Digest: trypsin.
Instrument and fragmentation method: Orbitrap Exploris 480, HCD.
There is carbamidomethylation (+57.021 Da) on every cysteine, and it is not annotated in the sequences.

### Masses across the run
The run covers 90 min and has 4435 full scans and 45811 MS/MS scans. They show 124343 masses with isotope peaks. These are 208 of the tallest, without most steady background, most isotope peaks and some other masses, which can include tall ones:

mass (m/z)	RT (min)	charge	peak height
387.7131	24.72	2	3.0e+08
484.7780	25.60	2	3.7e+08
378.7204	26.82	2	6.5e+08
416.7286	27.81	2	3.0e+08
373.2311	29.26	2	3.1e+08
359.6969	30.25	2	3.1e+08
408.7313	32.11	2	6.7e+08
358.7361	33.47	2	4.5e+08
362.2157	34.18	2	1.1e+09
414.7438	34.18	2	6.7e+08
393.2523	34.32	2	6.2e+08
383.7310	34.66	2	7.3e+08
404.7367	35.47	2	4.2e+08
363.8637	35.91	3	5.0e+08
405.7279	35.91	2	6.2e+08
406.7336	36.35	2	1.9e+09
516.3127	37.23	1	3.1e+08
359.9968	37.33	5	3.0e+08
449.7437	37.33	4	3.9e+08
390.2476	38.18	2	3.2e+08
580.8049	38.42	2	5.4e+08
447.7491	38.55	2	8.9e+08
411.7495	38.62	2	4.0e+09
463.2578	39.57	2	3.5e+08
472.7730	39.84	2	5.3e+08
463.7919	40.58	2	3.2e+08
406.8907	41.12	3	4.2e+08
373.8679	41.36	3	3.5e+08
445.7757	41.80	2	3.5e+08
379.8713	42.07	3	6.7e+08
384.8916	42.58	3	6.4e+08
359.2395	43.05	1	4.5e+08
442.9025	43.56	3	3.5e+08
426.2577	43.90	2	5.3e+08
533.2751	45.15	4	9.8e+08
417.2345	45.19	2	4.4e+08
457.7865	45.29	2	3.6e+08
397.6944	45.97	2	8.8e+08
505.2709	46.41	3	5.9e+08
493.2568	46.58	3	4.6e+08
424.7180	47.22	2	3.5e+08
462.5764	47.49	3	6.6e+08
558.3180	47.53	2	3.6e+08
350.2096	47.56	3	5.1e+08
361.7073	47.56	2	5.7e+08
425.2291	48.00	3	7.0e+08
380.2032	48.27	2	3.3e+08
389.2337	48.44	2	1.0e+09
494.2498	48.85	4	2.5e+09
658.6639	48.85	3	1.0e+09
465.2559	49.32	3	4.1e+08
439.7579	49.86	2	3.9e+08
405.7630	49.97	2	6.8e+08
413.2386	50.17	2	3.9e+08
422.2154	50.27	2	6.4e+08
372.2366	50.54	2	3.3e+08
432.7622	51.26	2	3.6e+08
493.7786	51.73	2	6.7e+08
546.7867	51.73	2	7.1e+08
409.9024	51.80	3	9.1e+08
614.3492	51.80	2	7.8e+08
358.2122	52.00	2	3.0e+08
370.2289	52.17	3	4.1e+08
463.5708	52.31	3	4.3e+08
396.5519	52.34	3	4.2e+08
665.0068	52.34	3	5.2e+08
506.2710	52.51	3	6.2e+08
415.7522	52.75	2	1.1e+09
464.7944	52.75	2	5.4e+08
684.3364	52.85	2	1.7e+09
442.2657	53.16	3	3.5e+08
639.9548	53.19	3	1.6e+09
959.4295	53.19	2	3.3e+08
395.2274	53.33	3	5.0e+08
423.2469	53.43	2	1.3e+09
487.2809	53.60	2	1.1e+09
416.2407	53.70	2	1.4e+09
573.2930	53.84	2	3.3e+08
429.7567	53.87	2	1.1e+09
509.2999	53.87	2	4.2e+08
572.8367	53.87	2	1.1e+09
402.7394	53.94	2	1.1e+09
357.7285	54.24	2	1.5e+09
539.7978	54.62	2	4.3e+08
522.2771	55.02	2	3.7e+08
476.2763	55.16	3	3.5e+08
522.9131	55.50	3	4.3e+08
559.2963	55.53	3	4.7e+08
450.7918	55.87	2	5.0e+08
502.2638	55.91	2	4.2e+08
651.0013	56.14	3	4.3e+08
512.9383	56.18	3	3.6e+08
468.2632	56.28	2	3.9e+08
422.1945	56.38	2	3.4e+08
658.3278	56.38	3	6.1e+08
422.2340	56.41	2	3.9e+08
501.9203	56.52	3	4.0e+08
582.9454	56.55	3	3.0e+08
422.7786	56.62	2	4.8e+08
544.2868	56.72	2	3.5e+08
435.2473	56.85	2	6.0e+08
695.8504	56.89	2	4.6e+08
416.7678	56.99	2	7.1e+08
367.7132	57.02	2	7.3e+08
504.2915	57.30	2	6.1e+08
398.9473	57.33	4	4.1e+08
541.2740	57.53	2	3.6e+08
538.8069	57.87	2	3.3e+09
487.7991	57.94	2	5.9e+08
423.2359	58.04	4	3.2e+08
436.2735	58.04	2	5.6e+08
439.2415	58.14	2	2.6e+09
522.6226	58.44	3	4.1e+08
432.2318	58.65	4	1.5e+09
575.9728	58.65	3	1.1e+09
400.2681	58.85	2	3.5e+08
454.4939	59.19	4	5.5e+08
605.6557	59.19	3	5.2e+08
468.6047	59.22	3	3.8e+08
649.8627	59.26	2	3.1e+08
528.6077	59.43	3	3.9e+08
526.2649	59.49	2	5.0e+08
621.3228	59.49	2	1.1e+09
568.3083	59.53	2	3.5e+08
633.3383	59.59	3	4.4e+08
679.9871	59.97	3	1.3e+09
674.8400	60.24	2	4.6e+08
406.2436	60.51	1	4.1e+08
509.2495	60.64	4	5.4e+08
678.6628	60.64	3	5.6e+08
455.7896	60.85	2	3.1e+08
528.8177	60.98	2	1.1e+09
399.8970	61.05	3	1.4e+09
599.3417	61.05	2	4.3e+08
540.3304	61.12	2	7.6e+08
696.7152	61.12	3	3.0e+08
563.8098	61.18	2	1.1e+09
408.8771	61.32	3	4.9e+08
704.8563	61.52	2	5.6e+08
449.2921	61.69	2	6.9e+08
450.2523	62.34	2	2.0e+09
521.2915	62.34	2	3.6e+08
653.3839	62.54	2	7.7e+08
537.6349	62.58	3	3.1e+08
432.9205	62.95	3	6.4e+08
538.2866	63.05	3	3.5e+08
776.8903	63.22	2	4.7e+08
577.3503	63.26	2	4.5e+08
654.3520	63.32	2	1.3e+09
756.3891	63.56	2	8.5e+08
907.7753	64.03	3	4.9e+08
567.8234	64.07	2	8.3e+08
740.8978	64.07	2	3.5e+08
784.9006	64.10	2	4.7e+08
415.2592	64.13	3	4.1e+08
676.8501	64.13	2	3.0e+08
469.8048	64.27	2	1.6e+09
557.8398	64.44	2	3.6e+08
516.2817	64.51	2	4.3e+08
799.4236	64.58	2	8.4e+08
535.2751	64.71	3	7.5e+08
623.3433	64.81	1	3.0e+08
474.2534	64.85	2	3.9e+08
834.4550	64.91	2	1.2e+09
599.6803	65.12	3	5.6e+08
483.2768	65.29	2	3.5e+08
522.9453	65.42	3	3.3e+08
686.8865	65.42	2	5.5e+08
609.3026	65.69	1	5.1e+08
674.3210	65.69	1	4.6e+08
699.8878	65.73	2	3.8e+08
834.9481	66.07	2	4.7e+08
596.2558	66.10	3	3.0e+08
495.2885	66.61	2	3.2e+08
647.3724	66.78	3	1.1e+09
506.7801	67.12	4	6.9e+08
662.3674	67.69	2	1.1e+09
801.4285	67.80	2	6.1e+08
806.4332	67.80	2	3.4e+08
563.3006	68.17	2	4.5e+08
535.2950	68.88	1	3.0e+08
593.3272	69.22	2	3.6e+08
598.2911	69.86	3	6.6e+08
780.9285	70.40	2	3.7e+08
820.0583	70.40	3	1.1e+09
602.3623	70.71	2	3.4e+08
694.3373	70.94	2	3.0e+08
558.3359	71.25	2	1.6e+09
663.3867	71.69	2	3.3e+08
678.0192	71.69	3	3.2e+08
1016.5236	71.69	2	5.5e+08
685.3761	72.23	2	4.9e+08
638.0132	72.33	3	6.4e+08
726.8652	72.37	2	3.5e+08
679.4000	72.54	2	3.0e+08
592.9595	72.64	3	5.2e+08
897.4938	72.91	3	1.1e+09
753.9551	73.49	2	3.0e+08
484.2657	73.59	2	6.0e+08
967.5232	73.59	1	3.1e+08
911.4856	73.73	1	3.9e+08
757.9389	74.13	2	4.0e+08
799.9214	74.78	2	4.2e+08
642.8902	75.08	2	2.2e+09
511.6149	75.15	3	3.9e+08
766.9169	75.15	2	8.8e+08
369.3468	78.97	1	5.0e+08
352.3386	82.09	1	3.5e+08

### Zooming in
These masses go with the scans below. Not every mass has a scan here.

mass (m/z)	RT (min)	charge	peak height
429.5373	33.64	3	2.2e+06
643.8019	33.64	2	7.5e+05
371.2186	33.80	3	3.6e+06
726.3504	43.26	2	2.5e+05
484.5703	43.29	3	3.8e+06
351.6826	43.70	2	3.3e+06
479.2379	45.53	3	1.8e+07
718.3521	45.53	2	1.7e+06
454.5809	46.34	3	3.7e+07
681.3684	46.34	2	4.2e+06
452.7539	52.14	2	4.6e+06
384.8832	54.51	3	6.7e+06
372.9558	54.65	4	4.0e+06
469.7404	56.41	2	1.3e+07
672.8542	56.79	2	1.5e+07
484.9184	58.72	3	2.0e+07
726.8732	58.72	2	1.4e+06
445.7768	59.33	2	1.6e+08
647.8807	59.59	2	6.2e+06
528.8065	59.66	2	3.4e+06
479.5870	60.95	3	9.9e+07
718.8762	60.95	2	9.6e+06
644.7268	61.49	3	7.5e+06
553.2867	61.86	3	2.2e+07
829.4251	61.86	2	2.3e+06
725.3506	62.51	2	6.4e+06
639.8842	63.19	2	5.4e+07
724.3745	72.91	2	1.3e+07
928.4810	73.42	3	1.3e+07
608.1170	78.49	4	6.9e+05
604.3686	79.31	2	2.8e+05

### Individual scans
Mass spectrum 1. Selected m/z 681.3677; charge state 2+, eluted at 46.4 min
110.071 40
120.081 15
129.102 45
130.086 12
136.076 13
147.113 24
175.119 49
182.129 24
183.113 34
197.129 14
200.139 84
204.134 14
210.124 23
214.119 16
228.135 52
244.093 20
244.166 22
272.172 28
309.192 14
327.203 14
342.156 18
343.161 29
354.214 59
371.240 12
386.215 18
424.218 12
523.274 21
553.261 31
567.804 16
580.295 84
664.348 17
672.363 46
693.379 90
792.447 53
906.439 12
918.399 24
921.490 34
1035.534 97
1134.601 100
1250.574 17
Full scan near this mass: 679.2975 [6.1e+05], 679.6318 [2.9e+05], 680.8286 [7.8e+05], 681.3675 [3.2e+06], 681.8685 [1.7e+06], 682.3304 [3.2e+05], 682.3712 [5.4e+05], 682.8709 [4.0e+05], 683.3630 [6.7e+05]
Call: QVVNEVLGHNPR
Confidence: 0.99
Peak identities: {"110.071": "imm. H", "175.119": "y1", "200.139": "a2", "210.124": "b2-H2O", "214.119": "int(VN)", "228.135": "b2", "244.093": "int(NE)", "272.172": "y2", "309.192": "b3-H2O", "327.203": "b3", "343.161": "int(VNE)", "386.215": "y3", "424.218": "b4-NH3", "523.274": "y4", "553.261": "b5-NH3", "567.804": "y10++", "580.295": "y5", "672.363": "precursor-H2O++", "693.379": "y6", "792.447": "y7", "921.490": "y8", "1035.534": "y9", "1134.601": "y10"}

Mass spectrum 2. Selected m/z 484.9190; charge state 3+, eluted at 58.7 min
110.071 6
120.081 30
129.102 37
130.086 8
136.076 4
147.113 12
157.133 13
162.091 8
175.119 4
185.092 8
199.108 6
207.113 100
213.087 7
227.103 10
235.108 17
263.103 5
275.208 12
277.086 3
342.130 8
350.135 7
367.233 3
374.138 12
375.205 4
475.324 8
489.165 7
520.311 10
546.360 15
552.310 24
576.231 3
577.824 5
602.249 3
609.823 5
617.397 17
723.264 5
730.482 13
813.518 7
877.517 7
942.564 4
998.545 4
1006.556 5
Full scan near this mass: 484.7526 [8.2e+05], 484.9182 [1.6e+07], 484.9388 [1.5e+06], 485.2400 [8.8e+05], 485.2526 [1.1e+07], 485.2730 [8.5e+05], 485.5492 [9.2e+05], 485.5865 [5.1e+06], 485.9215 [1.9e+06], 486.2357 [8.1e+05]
Call: SFDPEM[+15.9949]LAASIKK
Confidence: 0.99
Peak identities: {"120.081": "imm. F", "129.102": "y1-H2O", "130.086": "y1-NH3", "147.113": "y1", "185.092": "int(DP-CO)", "199.108": "int(PE-CO)", "207.113": "a2", "213.087": "int(DP)", "227.103": "int(PE)", "235.108": "b2", "263.103": "int(FD)", "275.208": "y2", "277.086": "int(EM[+15.9949])", "342.130": "int(DPE)", "350.135": "b3", "374.138": "int(PEM[+15.9949])", "475.324": "y4", "489.165": "int(DPEM[+15.9949])", "520.311": "y10-CH4SO++", "546.360": "y5", "552.310": "y10++", "576.231": "b5", "577.824": "y11-CH4SO++", "609.823": "y11++", "617.397": "y6", "723.264": "b6", "730.482": "y7", "813.518": "y8-CH4SO", "877.517": "y8", "942.564": "y9-CH4SO", "1006.556": "y9"}

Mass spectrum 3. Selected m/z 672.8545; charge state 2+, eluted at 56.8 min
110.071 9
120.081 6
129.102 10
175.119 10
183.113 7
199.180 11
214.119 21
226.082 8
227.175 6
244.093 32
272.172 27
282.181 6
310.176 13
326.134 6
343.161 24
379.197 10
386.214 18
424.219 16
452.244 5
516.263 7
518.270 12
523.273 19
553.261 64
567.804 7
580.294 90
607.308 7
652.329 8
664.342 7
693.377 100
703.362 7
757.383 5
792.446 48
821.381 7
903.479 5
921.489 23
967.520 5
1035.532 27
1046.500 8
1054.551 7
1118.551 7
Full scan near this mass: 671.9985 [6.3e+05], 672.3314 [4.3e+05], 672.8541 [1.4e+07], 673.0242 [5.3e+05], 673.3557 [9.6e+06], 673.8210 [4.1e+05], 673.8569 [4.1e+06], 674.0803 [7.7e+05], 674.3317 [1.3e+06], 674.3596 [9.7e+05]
Relative to scan 1, this peptide measures about 17.03 Da lighter. Shared peaks include scan 1's y3, y4, y5, y6, y7, y8, y9 and y10++. Moved by the same mass: scan 1's b3 to 310.176.
Call: [-17.0265]-QVVNEVLGHNPR
Confidence: 0.99
Peak identities: {"110.071": "imm. H", "175.119": "y1", "183.113": "a2", "214.119": "int(VN)", "226.082": "int(NE-H2O)", "244.093": "int(NE)", "272.172": "y2", "282.181": "a3", "310.176": "b3", "343.161": "int(VNE)", "386.214": "y3", "424.219": "b4", "452.244": "y8-H2O++", "518.270": "y9++", "523.273": "y4", "553.261": "b5", "567.804": "y10++", "580.294": "y5", "652.329": "b6", "664.342": "precursor-NH3++", "693.377": "y6", "792.446": "y7", "903.479": "y8-H2O", "921.489": "y8", "1035.532": "y9"}

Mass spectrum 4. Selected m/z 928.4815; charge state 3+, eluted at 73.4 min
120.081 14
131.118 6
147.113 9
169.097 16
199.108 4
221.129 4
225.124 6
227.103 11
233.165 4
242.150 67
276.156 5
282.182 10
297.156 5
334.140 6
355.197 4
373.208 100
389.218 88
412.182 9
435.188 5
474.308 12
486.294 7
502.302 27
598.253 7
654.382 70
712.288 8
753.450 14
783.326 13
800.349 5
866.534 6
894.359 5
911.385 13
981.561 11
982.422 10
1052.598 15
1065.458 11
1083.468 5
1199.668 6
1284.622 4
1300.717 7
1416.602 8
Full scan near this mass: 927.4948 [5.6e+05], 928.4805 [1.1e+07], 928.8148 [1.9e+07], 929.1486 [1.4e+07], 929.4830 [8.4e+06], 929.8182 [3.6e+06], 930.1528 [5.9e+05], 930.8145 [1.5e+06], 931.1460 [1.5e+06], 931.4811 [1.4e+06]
Call: IQFIPAQDGENAQATFADLVPAIPEK
Confidence: 0.99
Peak identities: {"120.081": "imm. F", "147.113": "y1", "169.097": "int(PA)", "199.108": "int(PE-CO)", "225.124": "b2-NH3", "227.103": "int(PE)", "242.150": "b2", "276.156": "y2", "282.182": "int(IPA)", "297.156": "int(PAQ)", "334.140": "int(FAD)", "355.197": "y3-H2O", "373.208": "y3", "389.218": "b3", "412.182": "int(PAQD)", "435.188": "int(TFAD)", "474.308": "a4", "486.294": "y4", "502.302": "b4", "654.382": "y6", "753.450": "y7", "866.534": "y8", "981.561": "y9", "1052.598": "y10", "1199.668": "y11", "1284.622": "b12", "1300.717": "y12"}

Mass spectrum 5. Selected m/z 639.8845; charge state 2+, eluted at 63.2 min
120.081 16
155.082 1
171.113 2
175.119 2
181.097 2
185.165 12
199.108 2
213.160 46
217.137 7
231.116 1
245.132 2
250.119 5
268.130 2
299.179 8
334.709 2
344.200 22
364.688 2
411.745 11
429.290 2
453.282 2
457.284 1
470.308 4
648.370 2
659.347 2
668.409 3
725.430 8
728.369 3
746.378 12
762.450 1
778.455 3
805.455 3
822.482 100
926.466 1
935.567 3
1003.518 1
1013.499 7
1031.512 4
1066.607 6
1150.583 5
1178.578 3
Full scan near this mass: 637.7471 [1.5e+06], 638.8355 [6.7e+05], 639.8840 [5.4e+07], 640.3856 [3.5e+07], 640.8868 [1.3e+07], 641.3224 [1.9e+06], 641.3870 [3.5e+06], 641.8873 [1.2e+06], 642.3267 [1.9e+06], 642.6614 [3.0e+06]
Call: LVMIPGPTPVVR
Confidence: 0.99
Peak identities: {"155.082": "int(PG)", "171.113": "int(PT-CO)", "175.119": "y1", "181.097": "int(PT-H2O)", "185.165": "a2", "199.108": "int(PT)", "213.160": "b2", "217.137": "int(MI-CO)", "231.116": "int(VM)", "245.132": "int(MI)", "334.709": "y6++", "344.200": "b3", "411.745": "y8++", "429.290": "a4", "453.282": "y4-NH3", "457.284": "b4", "470.308": "y4", "668.409": "y6", "725.430": "y7", "805.455": "y8-NH3", "822.482": "y8", "935.567": "y9", "1066.607": "y10"}

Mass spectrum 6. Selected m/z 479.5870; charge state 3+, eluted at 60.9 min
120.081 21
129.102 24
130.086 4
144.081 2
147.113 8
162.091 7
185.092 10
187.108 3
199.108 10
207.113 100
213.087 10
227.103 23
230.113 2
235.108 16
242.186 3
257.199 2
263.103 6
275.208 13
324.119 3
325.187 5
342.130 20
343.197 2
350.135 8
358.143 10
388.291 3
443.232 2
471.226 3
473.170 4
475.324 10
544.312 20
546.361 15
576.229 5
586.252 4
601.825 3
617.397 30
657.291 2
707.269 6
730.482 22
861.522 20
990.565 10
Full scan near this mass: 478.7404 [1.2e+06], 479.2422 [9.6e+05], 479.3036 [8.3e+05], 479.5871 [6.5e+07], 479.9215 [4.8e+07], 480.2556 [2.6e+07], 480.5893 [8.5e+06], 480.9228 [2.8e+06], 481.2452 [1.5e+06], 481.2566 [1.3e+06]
Compared with scan 2, this peptide measures about 16.00 Da lighter. The peaks in common include that scan's b3, b5, y1, y2, y4, y5, y6 and y7. Moved by the same mass, divided by the ion's charge: scan 2's b6 to 707.269, y8 to 861.522, y9 to 990.565, y10++ to 544.312, y11++ to 601.825.
Call: SFDPEMLAASIKK
Confidence: 0.99
Peak identities: {"120.081": "imm. F", "129.102": "y1-H2O", "130.086": "y1-NH3", "147.113": "y1", "185.092": "int(DP-CO)", "199.108": "int(PE-CO)", "207.113": "a2", "213.087": "int(DP)", "227.103": "int(PE)", "230.113": "int(AAS)", "235.108": "b2", "242.186": "int(IK)", "257.199": "y2-H2O", "263.103": "int(FD)", "275.208": "y2", "324.119": "int(DPE-H2O)", "342.130": "int(DPE)", "343.197": "int(LAAS)", "350.135": "b3", "358.143": "int(PEM)", "388.291": "y3", "471.226": "int(PEML)", "473.170": "int(DPEM)", "475.324": "y4", "544.312": "y10++", "546.361": "y5", "576.229": "b5", "601.825": "y11++", "617.397": "y6", "707.269": "b6", "730.482": "y7", "861.522": "y8", "990.565": "y9"}

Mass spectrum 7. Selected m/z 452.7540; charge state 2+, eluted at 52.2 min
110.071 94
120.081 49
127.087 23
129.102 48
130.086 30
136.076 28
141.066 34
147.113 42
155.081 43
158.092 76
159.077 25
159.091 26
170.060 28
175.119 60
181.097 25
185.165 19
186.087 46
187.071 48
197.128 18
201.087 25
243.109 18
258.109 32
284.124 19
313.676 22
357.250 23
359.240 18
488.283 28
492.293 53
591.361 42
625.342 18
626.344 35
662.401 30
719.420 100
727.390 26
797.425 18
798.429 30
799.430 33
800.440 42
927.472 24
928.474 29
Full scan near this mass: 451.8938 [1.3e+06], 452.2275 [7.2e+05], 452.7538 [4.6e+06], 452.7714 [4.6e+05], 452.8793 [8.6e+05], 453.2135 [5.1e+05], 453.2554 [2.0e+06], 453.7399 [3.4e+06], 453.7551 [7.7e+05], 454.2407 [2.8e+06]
Call: NAGAVFLGR
Confidence: 0.99
Peak identities: {"120.081": "imm. F", "158.092": "a2", "175.119": "y1", "186.087": "b2", "243.109": "b3", "492.293": "y4", "591.361": "y5", "662.401": "y6", "719.420": "y7"}

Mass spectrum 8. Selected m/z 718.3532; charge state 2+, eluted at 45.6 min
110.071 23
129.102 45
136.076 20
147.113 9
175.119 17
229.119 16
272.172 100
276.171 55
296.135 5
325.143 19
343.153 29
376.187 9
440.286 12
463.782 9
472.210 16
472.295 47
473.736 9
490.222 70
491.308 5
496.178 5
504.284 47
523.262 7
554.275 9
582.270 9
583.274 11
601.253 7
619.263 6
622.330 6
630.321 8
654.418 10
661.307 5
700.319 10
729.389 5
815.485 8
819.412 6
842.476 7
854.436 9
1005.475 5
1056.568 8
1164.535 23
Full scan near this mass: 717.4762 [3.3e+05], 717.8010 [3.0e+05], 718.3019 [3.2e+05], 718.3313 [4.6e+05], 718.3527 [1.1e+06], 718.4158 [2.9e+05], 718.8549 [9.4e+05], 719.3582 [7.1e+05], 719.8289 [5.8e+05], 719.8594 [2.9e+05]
Call: VMVDHPQEIDPR
Confidence: 0.90
Peak identities: {"110.071": "imm. H", "175.119": "y1", "272.172": "y2", "554.275": "a5", "582.270": "b5", "583.274": "int(PQEID)", "661.307": "b6-H2O", "854.436": "y7", "1164.535": "b10"}

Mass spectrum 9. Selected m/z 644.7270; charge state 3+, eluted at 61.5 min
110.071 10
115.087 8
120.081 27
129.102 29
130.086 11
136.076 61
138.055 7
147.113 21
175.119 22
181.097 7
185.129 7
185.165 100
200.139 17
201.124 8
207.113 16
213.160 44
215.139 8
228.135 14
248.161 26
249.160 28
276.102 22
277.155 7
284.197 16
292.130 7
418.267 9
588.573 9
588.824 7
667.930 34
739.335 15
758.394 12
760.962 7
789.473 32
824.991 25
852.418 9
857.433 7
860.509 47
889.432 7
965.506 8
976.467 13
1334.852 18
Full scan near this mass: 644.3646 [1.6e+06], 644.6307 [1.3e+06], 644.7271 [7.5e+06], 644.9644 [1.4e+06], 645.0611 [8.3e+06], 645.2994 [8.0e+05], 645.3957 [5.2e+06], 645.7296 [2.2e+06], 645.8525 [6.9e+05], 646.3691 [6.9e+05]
Call: VIAAGGEPAVARPVLLGITK
Confidence: 0.90
Peak identities: {"129.102": "y1-H2O", "130.086": "y1-NH3", "147.113": "y1", "185.129": "int(IA)", "185.165": "a2", "201.124": "y4-NH3++", "213.160": "b2", "215.139": "int(IT)", "248.161": "y2", "284.197": "b3", "418.267": "y4", "667.930": "y13++", "760.962": "y15++", "789.473": "y16++", "824.991": "y17++", "860.509": "y18++", "1334.852": "y13"}

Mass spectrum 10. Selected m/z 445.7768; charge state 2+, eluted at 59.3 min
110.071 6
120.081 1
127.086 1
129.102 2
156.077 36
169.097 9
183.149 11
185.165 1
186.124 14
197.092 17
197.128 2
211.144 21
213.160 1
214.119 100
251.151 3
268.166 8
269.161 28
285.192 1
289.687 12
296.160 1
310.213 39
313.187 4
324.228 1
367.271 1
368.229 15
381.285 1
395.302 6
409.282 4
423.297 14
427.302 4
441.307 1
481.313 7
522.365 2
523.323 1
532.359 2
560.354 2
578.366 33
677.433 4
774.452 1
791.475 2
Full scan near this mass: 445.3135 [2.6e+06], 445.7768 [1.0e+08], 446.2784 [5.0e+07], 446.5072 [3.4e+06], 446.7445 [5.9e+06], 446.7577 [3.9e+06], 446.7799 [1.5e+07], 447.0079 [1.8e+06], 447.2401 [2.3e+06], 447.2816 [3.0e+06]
Call: VNVPIVLH
Confidence: 0.99
Peak identities: {"110.071": "imm. H", "156.077": "y1", "183.149": "int(PI-CO)", "185.165": "int(IV-CO)", "186.124": "a2", "197.092": "b2-NH3", "197.128": "int(VP)", "211.144": "int(PI)", "213.160": "int(IV)", "214.119": "b2", "251.151": "y2-H2O", "269.161": "y2", "285.192": "a3", "289.687": "y5++", "296.160": "b3-NH3", "310.213": "int(VPI)", "313.187": "b3", "368.229": "y3", "409.282": "int(VPIV)", "423.297": "int(PIVL)", "481.313": "y4", "523.323": "b5", "578.366": "y5", "677.433": "y6", "774.452": "y7-NH3", "791.475": "y7"}

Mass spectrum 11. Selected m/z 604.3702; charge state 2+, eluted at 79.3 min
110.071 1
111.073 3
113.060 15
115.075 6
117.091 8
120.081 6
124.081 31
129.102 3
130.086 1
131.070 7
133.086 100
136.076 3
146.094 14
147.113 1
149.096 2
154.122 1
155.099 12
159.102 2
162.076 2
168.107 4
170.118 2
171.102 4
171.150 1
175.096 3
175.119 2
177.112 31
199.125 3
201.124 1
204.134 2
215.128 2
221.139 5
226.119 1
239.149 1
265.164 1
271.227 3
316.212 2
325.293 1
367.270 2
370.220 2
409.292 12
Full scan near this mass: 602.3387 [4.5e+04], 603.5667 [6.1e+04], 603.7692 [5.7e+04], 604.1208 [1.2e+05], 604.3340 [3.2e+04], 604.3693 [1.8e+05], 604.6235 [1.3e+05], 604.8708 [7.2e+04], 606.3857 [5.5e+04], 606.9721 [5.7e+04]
Call: unknown

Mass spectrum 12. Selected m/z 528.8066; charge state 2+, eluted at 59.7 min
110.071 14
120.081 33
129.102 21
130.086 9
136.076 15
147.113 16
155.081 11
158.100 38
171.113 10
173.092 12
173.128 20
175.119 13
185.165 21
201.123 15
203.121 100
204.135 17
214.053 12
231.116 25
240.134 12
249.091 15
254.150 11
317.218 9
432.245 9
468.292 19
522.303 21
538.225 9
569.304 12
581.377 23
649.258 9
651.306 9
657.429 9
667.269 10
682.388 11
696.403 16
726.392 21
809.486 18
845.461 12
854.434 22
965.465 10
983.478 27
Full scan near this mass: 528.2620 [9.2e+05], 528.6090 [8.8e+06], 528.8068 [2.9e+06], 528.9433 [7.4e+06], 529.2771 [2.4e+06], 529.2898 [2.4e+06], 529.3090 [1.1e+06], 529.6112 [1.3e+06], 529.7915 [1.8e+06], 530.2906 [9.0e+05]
Call: NDGIAILVGGK
Confidence: 0.70
Other contenders: none of these 0.30
Peak identities: {"129.102": "y1-H2O", "130.086": "y1-NH3", "147.113": "y1", "204.135": "y2", "657.429": "y7"}

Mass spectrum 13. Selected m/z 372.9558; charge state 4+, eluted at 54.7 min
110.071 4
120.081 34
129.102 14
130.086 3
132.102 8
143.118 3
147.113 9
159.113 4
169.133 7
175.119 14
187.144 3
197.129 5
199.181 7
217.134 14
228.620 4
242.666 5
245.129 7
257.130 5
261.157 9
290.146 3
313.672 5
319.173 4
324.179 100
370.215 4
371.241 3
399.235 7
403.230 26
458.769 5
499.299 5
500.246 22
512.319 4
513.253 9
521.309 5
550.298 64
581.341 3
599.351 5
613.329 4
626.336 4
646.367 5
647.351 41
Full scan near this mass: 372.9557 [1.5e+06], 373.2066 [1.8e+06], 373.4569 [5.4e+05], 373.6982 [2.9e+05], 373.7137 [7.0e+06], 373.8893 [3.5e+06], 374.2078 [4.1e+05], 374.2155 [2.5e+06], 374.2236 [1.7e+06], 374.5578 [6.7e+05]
Call: MKTEFLLLGHGSR
Confidence: 0.99
Peak identities: {"110.071": "imm. H", "120.081": "imm. F", "175.119": "y1", "228.620": "y4++", "257.130": "y5++", "313.672": "y6++", "319.173": "y3", "370.215": "y7++", "513.253": "y5", "626.336": "y6"}

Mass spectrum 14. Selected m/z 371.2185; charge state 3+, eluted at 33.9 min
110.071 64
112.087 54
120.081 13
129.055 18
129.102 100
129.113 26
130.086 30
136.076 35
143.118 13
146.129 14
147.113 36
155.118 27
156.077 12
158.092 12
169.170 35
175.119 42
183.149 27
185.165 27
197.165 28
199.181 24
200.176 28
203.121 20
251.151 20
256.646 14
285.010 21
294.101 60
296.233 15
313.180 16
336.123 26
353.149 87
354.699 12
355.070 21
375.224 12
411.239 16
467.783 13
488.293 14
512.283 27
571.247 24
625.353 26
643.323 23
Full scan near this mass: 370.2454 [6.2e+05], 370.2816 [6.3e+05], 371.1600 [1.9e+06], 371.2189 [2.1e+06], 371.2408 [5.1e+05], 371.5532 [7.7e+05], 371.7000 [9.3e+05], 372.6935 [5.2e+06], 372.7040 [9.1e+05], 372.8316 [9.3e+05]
Call: ILLM[+15.9949]HANKR
Confidence: 0.90
Peak identities: {"110.071": "imm. H", "112.087": "imm. R-NH3", "129.113": "imm. R", "158.092": "y1-NH3", "175.119": "y1", "199.181": "a2", "313.180": "y5++", "488.293": "y4", "625.353": "y5"}

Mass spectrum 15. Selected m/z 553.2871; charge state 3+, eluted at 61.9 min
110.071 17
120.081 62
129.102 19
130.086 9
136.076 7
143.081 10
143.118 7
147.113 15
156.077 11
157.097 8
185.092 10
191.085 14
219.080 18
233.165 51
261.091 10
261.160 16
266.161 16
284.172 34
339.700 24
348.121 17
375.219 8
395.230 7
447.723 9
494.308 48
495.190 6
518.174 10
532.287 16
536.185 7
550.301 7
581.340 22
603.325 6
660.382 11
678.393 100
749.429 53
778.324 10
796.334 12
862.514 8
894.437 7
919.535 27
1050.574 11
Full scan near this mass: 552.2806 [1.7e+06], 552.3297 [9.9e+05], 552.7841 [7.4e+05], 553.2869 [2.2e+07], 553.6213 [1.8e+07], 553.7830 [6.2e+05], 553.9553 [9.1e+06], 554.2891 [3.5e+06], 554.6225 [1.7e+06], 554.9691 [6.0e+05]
Call: IFSMEMGIAPSPIHK
Confidence: 0.99
Peak identities: {"110.071": "imm. H", "120.081": "imm. F", "129.102": "y1-H2O", "130.086": "y1-NH3", "147.113": "y1", "157.097": "int(PS-CO)", "185.092": "int(PS)", "191.085": "int(SM-CO)", "219.080": "int(SM)", "233.165": "a2", "261.091": "int(ME)", "261.160": "b2", "266.161": "y2-H2O", "284.172": "y2", "339.700": "y6++", "348.121": "int(SME)", "375.219": "y7++", "395.230": "int(PSPI)", "494.308": "y4", "495.190": "int(FSME)", "532.287": "int(PSPIH)", "581.340": "y5", "660.382": "y6-H2O", "678.393": "y6", "749.429": "y7", "778.324": "b7-H2O", "796.334": "b7", "862.514": "y8", "919.535": "y9", "1050.574": "y10"}

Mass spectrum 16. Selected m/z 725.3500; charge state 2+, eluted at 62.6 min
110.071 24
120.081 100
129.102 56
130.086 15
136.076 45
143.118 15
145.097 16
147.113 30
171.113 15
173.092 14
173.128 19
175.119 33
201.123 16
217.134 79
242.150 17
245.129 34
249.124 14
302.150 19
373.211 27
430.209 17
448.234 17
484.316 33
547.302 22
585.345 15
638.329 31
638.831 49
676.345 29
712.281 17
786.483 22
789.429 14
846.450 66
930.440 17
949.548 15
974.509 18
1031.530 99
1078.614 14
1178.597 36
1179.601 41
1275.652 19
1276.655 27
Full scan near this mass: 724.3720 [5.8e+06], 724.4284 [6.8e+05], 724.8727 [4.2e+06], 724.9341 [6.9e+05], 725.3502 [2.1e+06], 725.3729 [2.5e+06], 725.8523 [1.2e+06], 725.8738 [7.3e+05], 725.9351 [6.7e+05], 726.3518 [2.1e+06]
Call: QMLFLEAEDPEK
Confidence: 0.35
Other contenders: none of these 0.65
Peak identities: {"120.081": "imm. F", "129.102": "y1-H2O", "130.086": "y1-NH3", "147.113": "y1", "373.211": "y3", "930.440": "y8"}

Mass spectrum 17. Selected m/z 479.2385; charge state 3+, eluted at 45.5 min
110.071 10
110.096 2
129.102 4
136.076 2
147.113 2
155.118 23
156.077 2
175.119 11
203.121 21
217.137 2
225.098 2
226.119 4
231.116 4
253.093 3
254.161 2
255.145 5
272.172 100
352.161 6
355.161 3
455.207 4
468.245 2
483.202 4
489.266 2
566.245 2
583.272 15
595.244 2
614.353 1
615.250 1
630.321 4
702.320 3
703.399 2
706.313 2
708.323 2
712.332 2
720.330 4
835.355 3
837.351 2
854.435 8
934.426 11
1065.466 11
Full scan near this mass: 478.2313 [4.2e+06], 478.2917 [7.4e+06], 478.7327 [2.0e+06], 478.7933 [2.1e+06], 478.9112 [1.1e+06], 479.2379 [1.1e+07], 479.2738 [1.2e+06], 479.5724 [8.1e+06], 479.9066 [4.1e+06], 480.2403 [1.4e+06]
The same neutral mass as scan 8, in a different charge state and at about the same time. Shared peaks include that scan's y1, y2 and y7.
Call: VMVDHPQEIDPR
Confidence: 0.90
Peak identities: {"110.071": "imm. H", "175.119": "y1", "203.121": "a2", "225.098": "int(DH-CO)", "226.119": "int(PQ)", "231.116": "b2", "253.093": "int(DH)", "254.161": "y2-H2O", "255.145": "y2-NH3", "272.172": "y2", "352.161": "int(VDH)", "355.161": "int(PQE)", "468.245": "int(PQEI)", "483.202": "int(MVDH)", "583.272": "int(PQEID)", "854.435": "y7"}

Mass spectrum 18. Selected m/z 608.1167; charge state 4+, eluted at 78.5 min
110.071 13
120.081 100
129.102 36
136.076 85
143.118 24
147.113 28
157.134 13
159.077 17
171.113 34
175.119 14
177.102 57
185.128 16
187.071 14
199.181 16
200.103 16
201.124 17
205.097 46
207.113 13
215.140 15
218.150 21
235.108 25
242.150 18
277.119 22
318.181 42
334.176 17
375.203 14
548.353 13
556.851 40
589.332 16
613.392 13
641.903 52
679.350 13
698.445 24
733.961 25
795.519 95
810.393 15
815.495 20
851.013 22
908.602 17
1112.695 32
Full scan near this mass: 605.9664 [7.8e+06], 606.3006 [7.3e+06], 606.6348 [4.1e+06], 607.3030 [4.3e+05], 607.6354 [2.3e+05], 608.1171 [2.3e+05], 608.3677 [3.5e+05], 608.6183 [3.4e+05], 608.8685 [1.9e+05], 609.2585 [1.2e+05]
Call: GFLLGAAVAYALGIGFIPIRKPGK
Confidence: 0.99
Peak identities: {"120.081": "imm. F", "129.102": "y1-H2O", "136.076": "imm. Y", "143.118": "int(LG-CO)", "147.113": "y1", "157.134": "int(AL-CO)", "171.113": "int(LG)", "177.102": "a2", "185.128": "int(AL)", "200.103": "int(GAA)", "205.097": "b2", "207.113": "int(AY-CO)", "235.108": "int(AY)", "242.150": "int(LGA)", "318.181": "b3", "334.176": "int(VAY)", "375.203": "int(GIGF)", "556.851": "y10++", "613.392": "y11++", "641.903": "y12++", "698.445": "y13++", "733.961": "y14++", "795.519": "y7", "815.495": "y15++", "851.013": "y16++", "908.602": "y8", "1112.695": "y10"}

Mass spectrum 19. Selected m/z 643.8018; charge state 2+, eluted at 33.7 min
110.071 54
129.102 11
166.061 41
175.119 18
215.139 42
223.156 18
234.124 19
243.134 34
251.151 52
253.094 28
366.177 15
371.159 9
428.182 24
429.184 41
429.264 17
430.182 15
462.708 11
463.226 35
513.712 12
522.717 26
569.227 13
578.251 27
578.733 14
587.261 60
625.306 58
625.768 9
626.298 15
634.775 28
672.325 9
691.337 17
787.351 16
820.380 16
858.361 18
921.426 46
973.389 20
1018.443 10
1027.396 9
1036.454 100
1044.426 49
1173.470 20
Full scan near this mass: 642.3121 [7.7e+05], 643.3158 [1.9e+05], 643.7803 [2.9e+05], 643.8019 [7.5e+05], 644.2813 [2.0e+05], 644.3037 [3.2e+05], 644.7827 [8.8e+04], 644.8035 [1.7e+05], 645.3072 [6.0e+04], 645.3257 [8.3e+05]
Call: IHDTEIN[+0.9840]SSNR
Confidence: 0.95
Peak identities: {"110.071": "imm. H", "175.119": "y1", "215.139": "int(EI-CO)", "223.156": "a2", "243.134": "int(EI)", "251.151": "b2", "253.094": "int(HD)", "366.177": "b3", "463.226": "y4", "578.251": "y5", "587.261": "y10++", "691.337": "y6", "820.380": "y7", "921.426": "y8", "1018.443": "y9-H2O", "1036.454": "y9"}

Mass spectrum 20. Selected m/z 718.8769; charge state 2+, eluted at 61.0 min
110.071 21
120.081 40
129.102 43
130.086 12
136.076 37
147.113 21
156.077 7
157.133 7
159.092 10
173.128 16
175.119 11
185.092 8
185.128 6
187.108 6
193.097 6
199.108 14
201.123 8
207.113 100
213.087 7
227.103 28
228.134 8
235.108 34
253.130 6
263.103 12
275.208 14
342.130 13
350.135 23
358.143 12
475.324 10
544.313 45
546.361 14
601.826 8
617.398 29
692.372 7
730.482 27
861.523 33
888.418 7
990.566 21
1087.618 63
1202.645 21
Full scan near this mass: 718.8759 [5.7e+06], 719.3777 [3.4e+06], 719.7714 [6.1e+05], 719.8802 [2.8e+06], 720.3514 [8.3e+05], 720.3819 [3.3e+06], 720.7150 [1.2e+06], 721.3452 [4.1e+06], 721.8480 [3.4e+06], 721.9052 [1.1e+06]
Same neutral mass as scan 6, at another charge and at about the same time. Shared peaks include that scan's y4, y5, y6, y7, y8, y9, y10++ and y11++.
Call: SFDPEMLAASIKK
Confidence: 0.99
Peak identities: {"120.081": "imm. F", "129.102": "y1-H2O", "130.086": "y1-NH3", "147.113": "y1", "157.133": "int(LA-CO)", "173.128": "int(SI-CO)", "185.092": "int(DP-CO)", "185.128": "int(LA)", "199.108": "int(PE-CO)", "201.123": "int(SI)", "207.113": "a2", "213.087": "int(DP)", "227.103": "int(PE)", "235.108": "b2", "263.103": "int(FD)", "275.208": "y2", "342.130": "int(DPE)", "350.135": "b3", "358.143": "int(PEM)", "475.324": "y4", "544.313": "y10++", "546.361": "y5", "601.826": "y11++", "617.398": "y6", "730.482": "y7", "861.523": "y8", "990.566": "y9", "1087.618": "y10", "1202.645": "y11"}

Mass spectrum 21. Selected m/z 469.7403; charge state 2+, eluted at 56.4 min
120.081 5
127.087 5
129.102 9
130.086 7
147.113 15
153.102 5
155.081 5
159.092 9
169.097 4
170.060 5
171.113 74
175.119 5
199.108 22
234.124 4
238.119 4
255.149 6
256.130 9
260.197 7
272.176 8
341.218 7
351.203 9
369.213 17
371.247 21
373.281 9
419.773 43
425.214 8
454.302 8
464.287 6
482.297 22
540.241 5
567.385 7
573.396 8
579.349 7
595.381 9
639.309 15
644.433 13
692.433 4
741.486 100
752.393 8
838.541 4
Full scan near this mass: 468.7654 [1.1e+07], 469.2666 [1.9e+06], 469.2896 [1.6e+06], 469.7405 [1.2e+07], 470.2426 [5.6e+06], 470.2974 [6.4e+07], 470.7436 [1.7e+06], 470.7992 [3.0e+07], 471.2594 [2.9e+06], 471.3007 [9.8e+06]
Call: WLVDYSR
Confidence: 0.90
Peak identities: {"159.092": "imm. W", "175.119": "y1", "272.176": "a2", "371.247": "a3", "425.214": "y3", "540.241": "y4", "639.309": "y5", "752.393": "y6"}
Probably mixed in: TPPASILLK [z=2] - y1 147.113, b2 199.108, y2 260.197, y3 373.281, y5 573.396, y6 644.433, y7 741.486, y8 838.541

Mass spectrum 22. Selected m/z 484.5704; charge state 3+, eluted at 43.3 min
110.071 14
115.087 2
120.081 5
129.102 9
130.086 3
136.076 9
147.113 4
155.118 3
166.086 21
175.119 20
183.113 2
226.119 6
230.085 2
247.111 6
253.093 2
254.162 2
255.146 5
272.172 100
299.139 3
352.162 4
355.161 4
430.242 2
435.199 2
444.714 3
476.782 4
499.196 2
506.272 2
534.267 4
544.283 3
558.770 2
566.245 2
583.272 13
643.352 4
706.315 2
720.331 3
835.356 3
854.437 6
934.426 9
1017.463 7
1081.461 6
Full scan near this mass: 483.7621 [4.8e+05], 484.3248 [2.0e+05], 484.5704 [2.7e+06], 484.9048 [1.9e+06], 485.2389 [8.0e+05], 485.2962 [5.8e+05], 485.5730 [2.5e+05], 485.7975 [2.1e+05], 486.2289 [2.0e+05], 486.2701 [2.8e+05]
Against scan 17, this peptide measures about 16.00 Da heavier. Shared peaks include that scan's y1, y2 and y7. Shifted by that mass: scan 17's b2 to 247.111.
Call: VM[+15.9949]VDHPQEIDPR
Confidence: 0.90
Peak identities: {"110.071": "imm. H", "175.119": "y1", "183.113": "b2-CH4SO", "226.119": "int(PQ)", "247.111": "b2", "253.093": "int(DH)", "254.162": "y2-H2O", "255.146": "y2-NH3", "272.172": "y2", "352.162": "int(VDH)", "355.161": "int(PQE)", "499.196": "int(M[+15.9949]VDH)", "534.267": "b5-CH4SO", "583.272": "int(PQEID)", "854.437": "y7", "934.426": "b8-H2O"}

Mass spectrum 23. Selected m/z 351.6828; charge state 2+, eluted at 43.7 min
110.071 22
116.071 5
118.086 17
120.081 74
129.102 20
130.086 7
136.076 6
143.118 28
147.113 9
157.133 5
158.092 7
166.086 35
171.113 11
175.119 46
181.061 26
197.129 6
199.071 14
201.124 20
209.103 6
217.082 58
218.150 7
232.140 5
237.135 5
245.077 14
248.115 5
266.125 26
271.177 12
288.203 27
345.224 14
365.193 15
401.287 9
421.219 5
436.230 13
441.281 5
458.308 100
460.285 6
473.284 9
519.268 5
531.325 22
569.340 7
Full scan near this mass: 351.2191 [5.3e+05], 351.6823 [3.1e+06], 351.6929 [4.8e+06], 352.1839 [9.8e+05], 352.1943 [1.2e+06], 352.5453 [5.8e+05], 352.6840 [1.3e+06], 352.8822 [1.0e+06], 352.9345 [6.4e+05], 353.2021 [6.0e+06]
Call: GAHVATF
Confidence: 0.95
Peak identities: {"110.071": "imm. H", "120.081": "imm. F", "166.086": "y1", "248.115": "b3-H2O", "266.125": "b3", "365.193": "b4", "436.230": "b5", "519.268": "b6-H2O"}

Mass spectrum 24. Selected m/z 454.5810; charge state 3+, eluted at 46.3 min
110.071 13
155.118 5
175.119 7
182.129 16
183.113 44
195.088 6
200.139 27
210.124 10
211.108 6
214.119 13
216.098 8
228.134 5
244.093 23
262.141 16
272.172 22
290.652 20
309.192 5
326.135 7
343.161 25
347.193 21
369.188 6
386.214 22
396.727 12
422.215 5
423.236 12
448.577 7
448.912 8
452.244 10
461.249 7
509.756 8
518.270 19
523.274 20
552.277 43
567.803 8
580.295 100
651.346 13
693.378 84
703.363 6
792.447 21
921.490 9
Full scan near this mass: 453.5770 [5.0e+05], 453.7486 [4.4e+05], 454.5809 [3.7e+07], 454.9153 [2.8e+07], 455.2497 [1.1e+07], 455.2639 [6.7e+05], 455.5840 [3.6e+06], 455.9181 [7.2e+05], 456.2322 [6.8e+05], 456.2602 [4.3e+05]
Same neutral mass as scan 1, at another charge and at about the same time. Recurring here: scan 1's y2, y3, y4, y5, y6, y7, y8 and y10++.
Call: QVVNEVLGHNPR
Confidence: 0.99
Peak identities: {"110.071": "imm. H", "175.119": "y1", "195.088": "int(GH)", "200.139": "a2", "210.124": "b2-H2O", "211.108": "b2-NH3", "214.119": "int(VN)", "216.098": "int(NE-CO)", "228.134": "b2", "244.093": "int(NE)", "262.141": "y4++", "272.172": "y2", "290.652": "y5++", "309.192": "b3-H2O", "343.161": "int(VNE)", "347.193": "y6++", "369.188": "y3-NH3", "386.214": "y3", "396.727": "y7++", "422.215": "int(LGHN)", "423.236": "b4-H2O", "448.577": "precursor-H2O+++", "448.912": "precursor-H2O+++ iso1", "452.244": "y8-H2O++", "461.249": "y8++", "509.756": "y9-NH3++", "518.270": "y9++", "523.274": "y4", "552.277": "b5-H2O", "567.803": "y10++", "580.295": "y5", "651.346": "b6-H2O", "693.378": "y6", "792.447": "y7", "921.490": "y8"}

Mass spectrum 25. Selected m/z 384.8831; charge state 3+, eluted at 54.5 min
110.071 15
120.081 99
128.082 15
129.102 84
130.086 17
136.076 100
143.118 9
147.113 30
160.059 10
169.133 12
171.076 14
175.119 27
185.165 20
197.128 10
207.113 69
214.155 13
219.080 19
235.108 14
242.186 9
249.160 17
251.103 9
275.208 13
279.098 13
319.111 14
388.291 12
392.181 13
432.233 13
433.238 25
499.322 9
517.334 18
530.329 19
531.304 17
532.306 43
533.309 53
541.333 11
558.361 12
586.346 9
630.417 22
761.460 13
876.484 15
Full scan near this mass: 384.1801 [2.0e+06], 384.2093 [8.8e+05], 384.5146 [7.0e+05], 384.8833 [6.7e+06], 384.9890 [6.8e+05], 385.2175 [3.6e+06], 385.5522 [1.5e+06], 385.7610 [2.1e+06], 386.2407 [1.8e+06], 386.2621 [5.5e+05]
Call: LYDMIELKK
Confidence: 0.99
Peak identities: {"129.102": "y1-H2O", "130.086": "y1-NH3", "136.076": "imm. Y", "147.113": "y1", "249.160": "a2", "275.208": "y2", "388.291": "y3", "392.181": "b3", "499.322": "y4-H2O", "517.334": "y4", "630.417": "y5", "761.460": "y6", "876.484": "y7"}

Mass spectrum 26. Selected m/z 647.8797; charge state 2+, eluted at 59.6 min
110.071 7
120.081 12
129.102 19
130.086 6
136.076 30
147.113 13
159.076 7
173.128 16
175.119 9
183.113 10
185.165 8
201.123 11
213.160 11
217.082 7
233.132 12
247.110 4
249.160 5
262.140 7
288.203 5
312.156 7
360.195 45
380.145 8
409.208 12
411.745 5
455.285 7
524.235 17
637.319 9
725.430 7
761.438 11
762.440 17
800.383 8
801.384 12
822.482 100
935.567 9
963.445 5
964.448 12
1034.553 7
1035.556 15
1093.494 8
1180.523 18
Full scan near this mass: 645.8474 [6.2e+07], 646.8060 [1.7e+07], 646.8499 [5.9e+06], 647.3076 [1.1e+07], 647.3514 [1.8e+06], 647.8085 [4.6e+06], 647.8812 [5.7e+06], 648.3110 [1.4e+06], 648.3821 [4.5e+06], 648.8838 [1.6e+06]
Relative to scan 5, the neutral mass is about 15.99 Da heavier. The peaks in common include scan 5's b2, y1, y7, y8, y8++ and y9. Moved by the same mass: that scan's b3 to 360.195.
Call: LVM[+15.9949]IPGPTPVVR
Confidence: 0.80
Other contenders: none of these 0.20
Peak identities: {"175.119": "y1", "185.165": "a2", "213.160": "b2", "360.195": "b3", "411.745": "y8++", "725.430": "y7", "822.482": "y8", "935.567": "y9"}

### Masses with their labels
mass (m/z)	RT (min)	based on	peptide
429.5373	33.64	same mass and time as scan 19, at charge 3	IHDTEIN[+0.9840]SSNR
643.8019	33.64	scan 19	IHDTEIN[+0.9840]SSNR
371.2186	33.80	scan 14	ILLM[+15.9949]HANKR
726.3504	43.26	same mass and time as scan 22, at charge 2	VM[+15.9949]VDHPQEIDPR
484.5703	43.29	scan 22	VM[+15.9949]VDHPQEIDPR
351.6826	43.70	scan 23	GAHVATF
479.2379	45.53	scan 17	VMVDHPQEIDPR
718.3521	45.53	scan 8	VMVDHPQEIDPR
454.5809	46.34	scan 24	QVVNEVLGHNPR
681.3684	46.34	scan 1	QVVNEVLGHNPR
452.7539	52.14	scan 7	NAGAVFLGR
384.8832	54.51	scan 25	LYDMIELKK
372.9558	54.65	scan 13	MKTEFLLLGHGSR
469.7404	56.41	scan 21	WLVDYSR
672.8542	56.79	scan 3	[-17.0265]-QVVNEVLGHNPR
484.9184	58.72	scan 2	SFDPEM[+15.9949]LAASIKK
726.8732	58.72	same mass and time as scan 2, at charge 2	SFDPEM[+15.9949]LAASIKK
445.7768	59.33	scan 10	VNVPIVLH
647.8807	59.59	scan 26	LVM[+15.9949]IPGPTPVVR (uncertain)
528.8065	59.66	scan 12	NDGIAILVGGK (uncertain)
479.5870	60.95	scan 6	SFDPEMLAASIKK
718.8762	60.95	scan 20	SFDPEMLAASIKK
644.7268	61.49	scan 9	VIAAGGEPAVARPVLLGITK
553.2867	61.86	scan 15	IFSMEMGIAPSPIHK
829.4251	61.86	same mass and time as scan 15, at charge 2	IFSMEMGIAPSPIHK
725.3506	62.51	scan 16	QMLFLEAEDPEK (only a guess)
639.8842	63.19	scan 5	LVMIPGPTPVVR
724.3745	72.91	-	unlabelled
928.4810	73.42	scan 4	IQFIPAQDGENAQATFADLVPAIPEK
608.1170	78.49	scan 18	GFLLGAAVAYALGIGFIPIRKPGK
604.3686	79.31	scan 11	unlabelled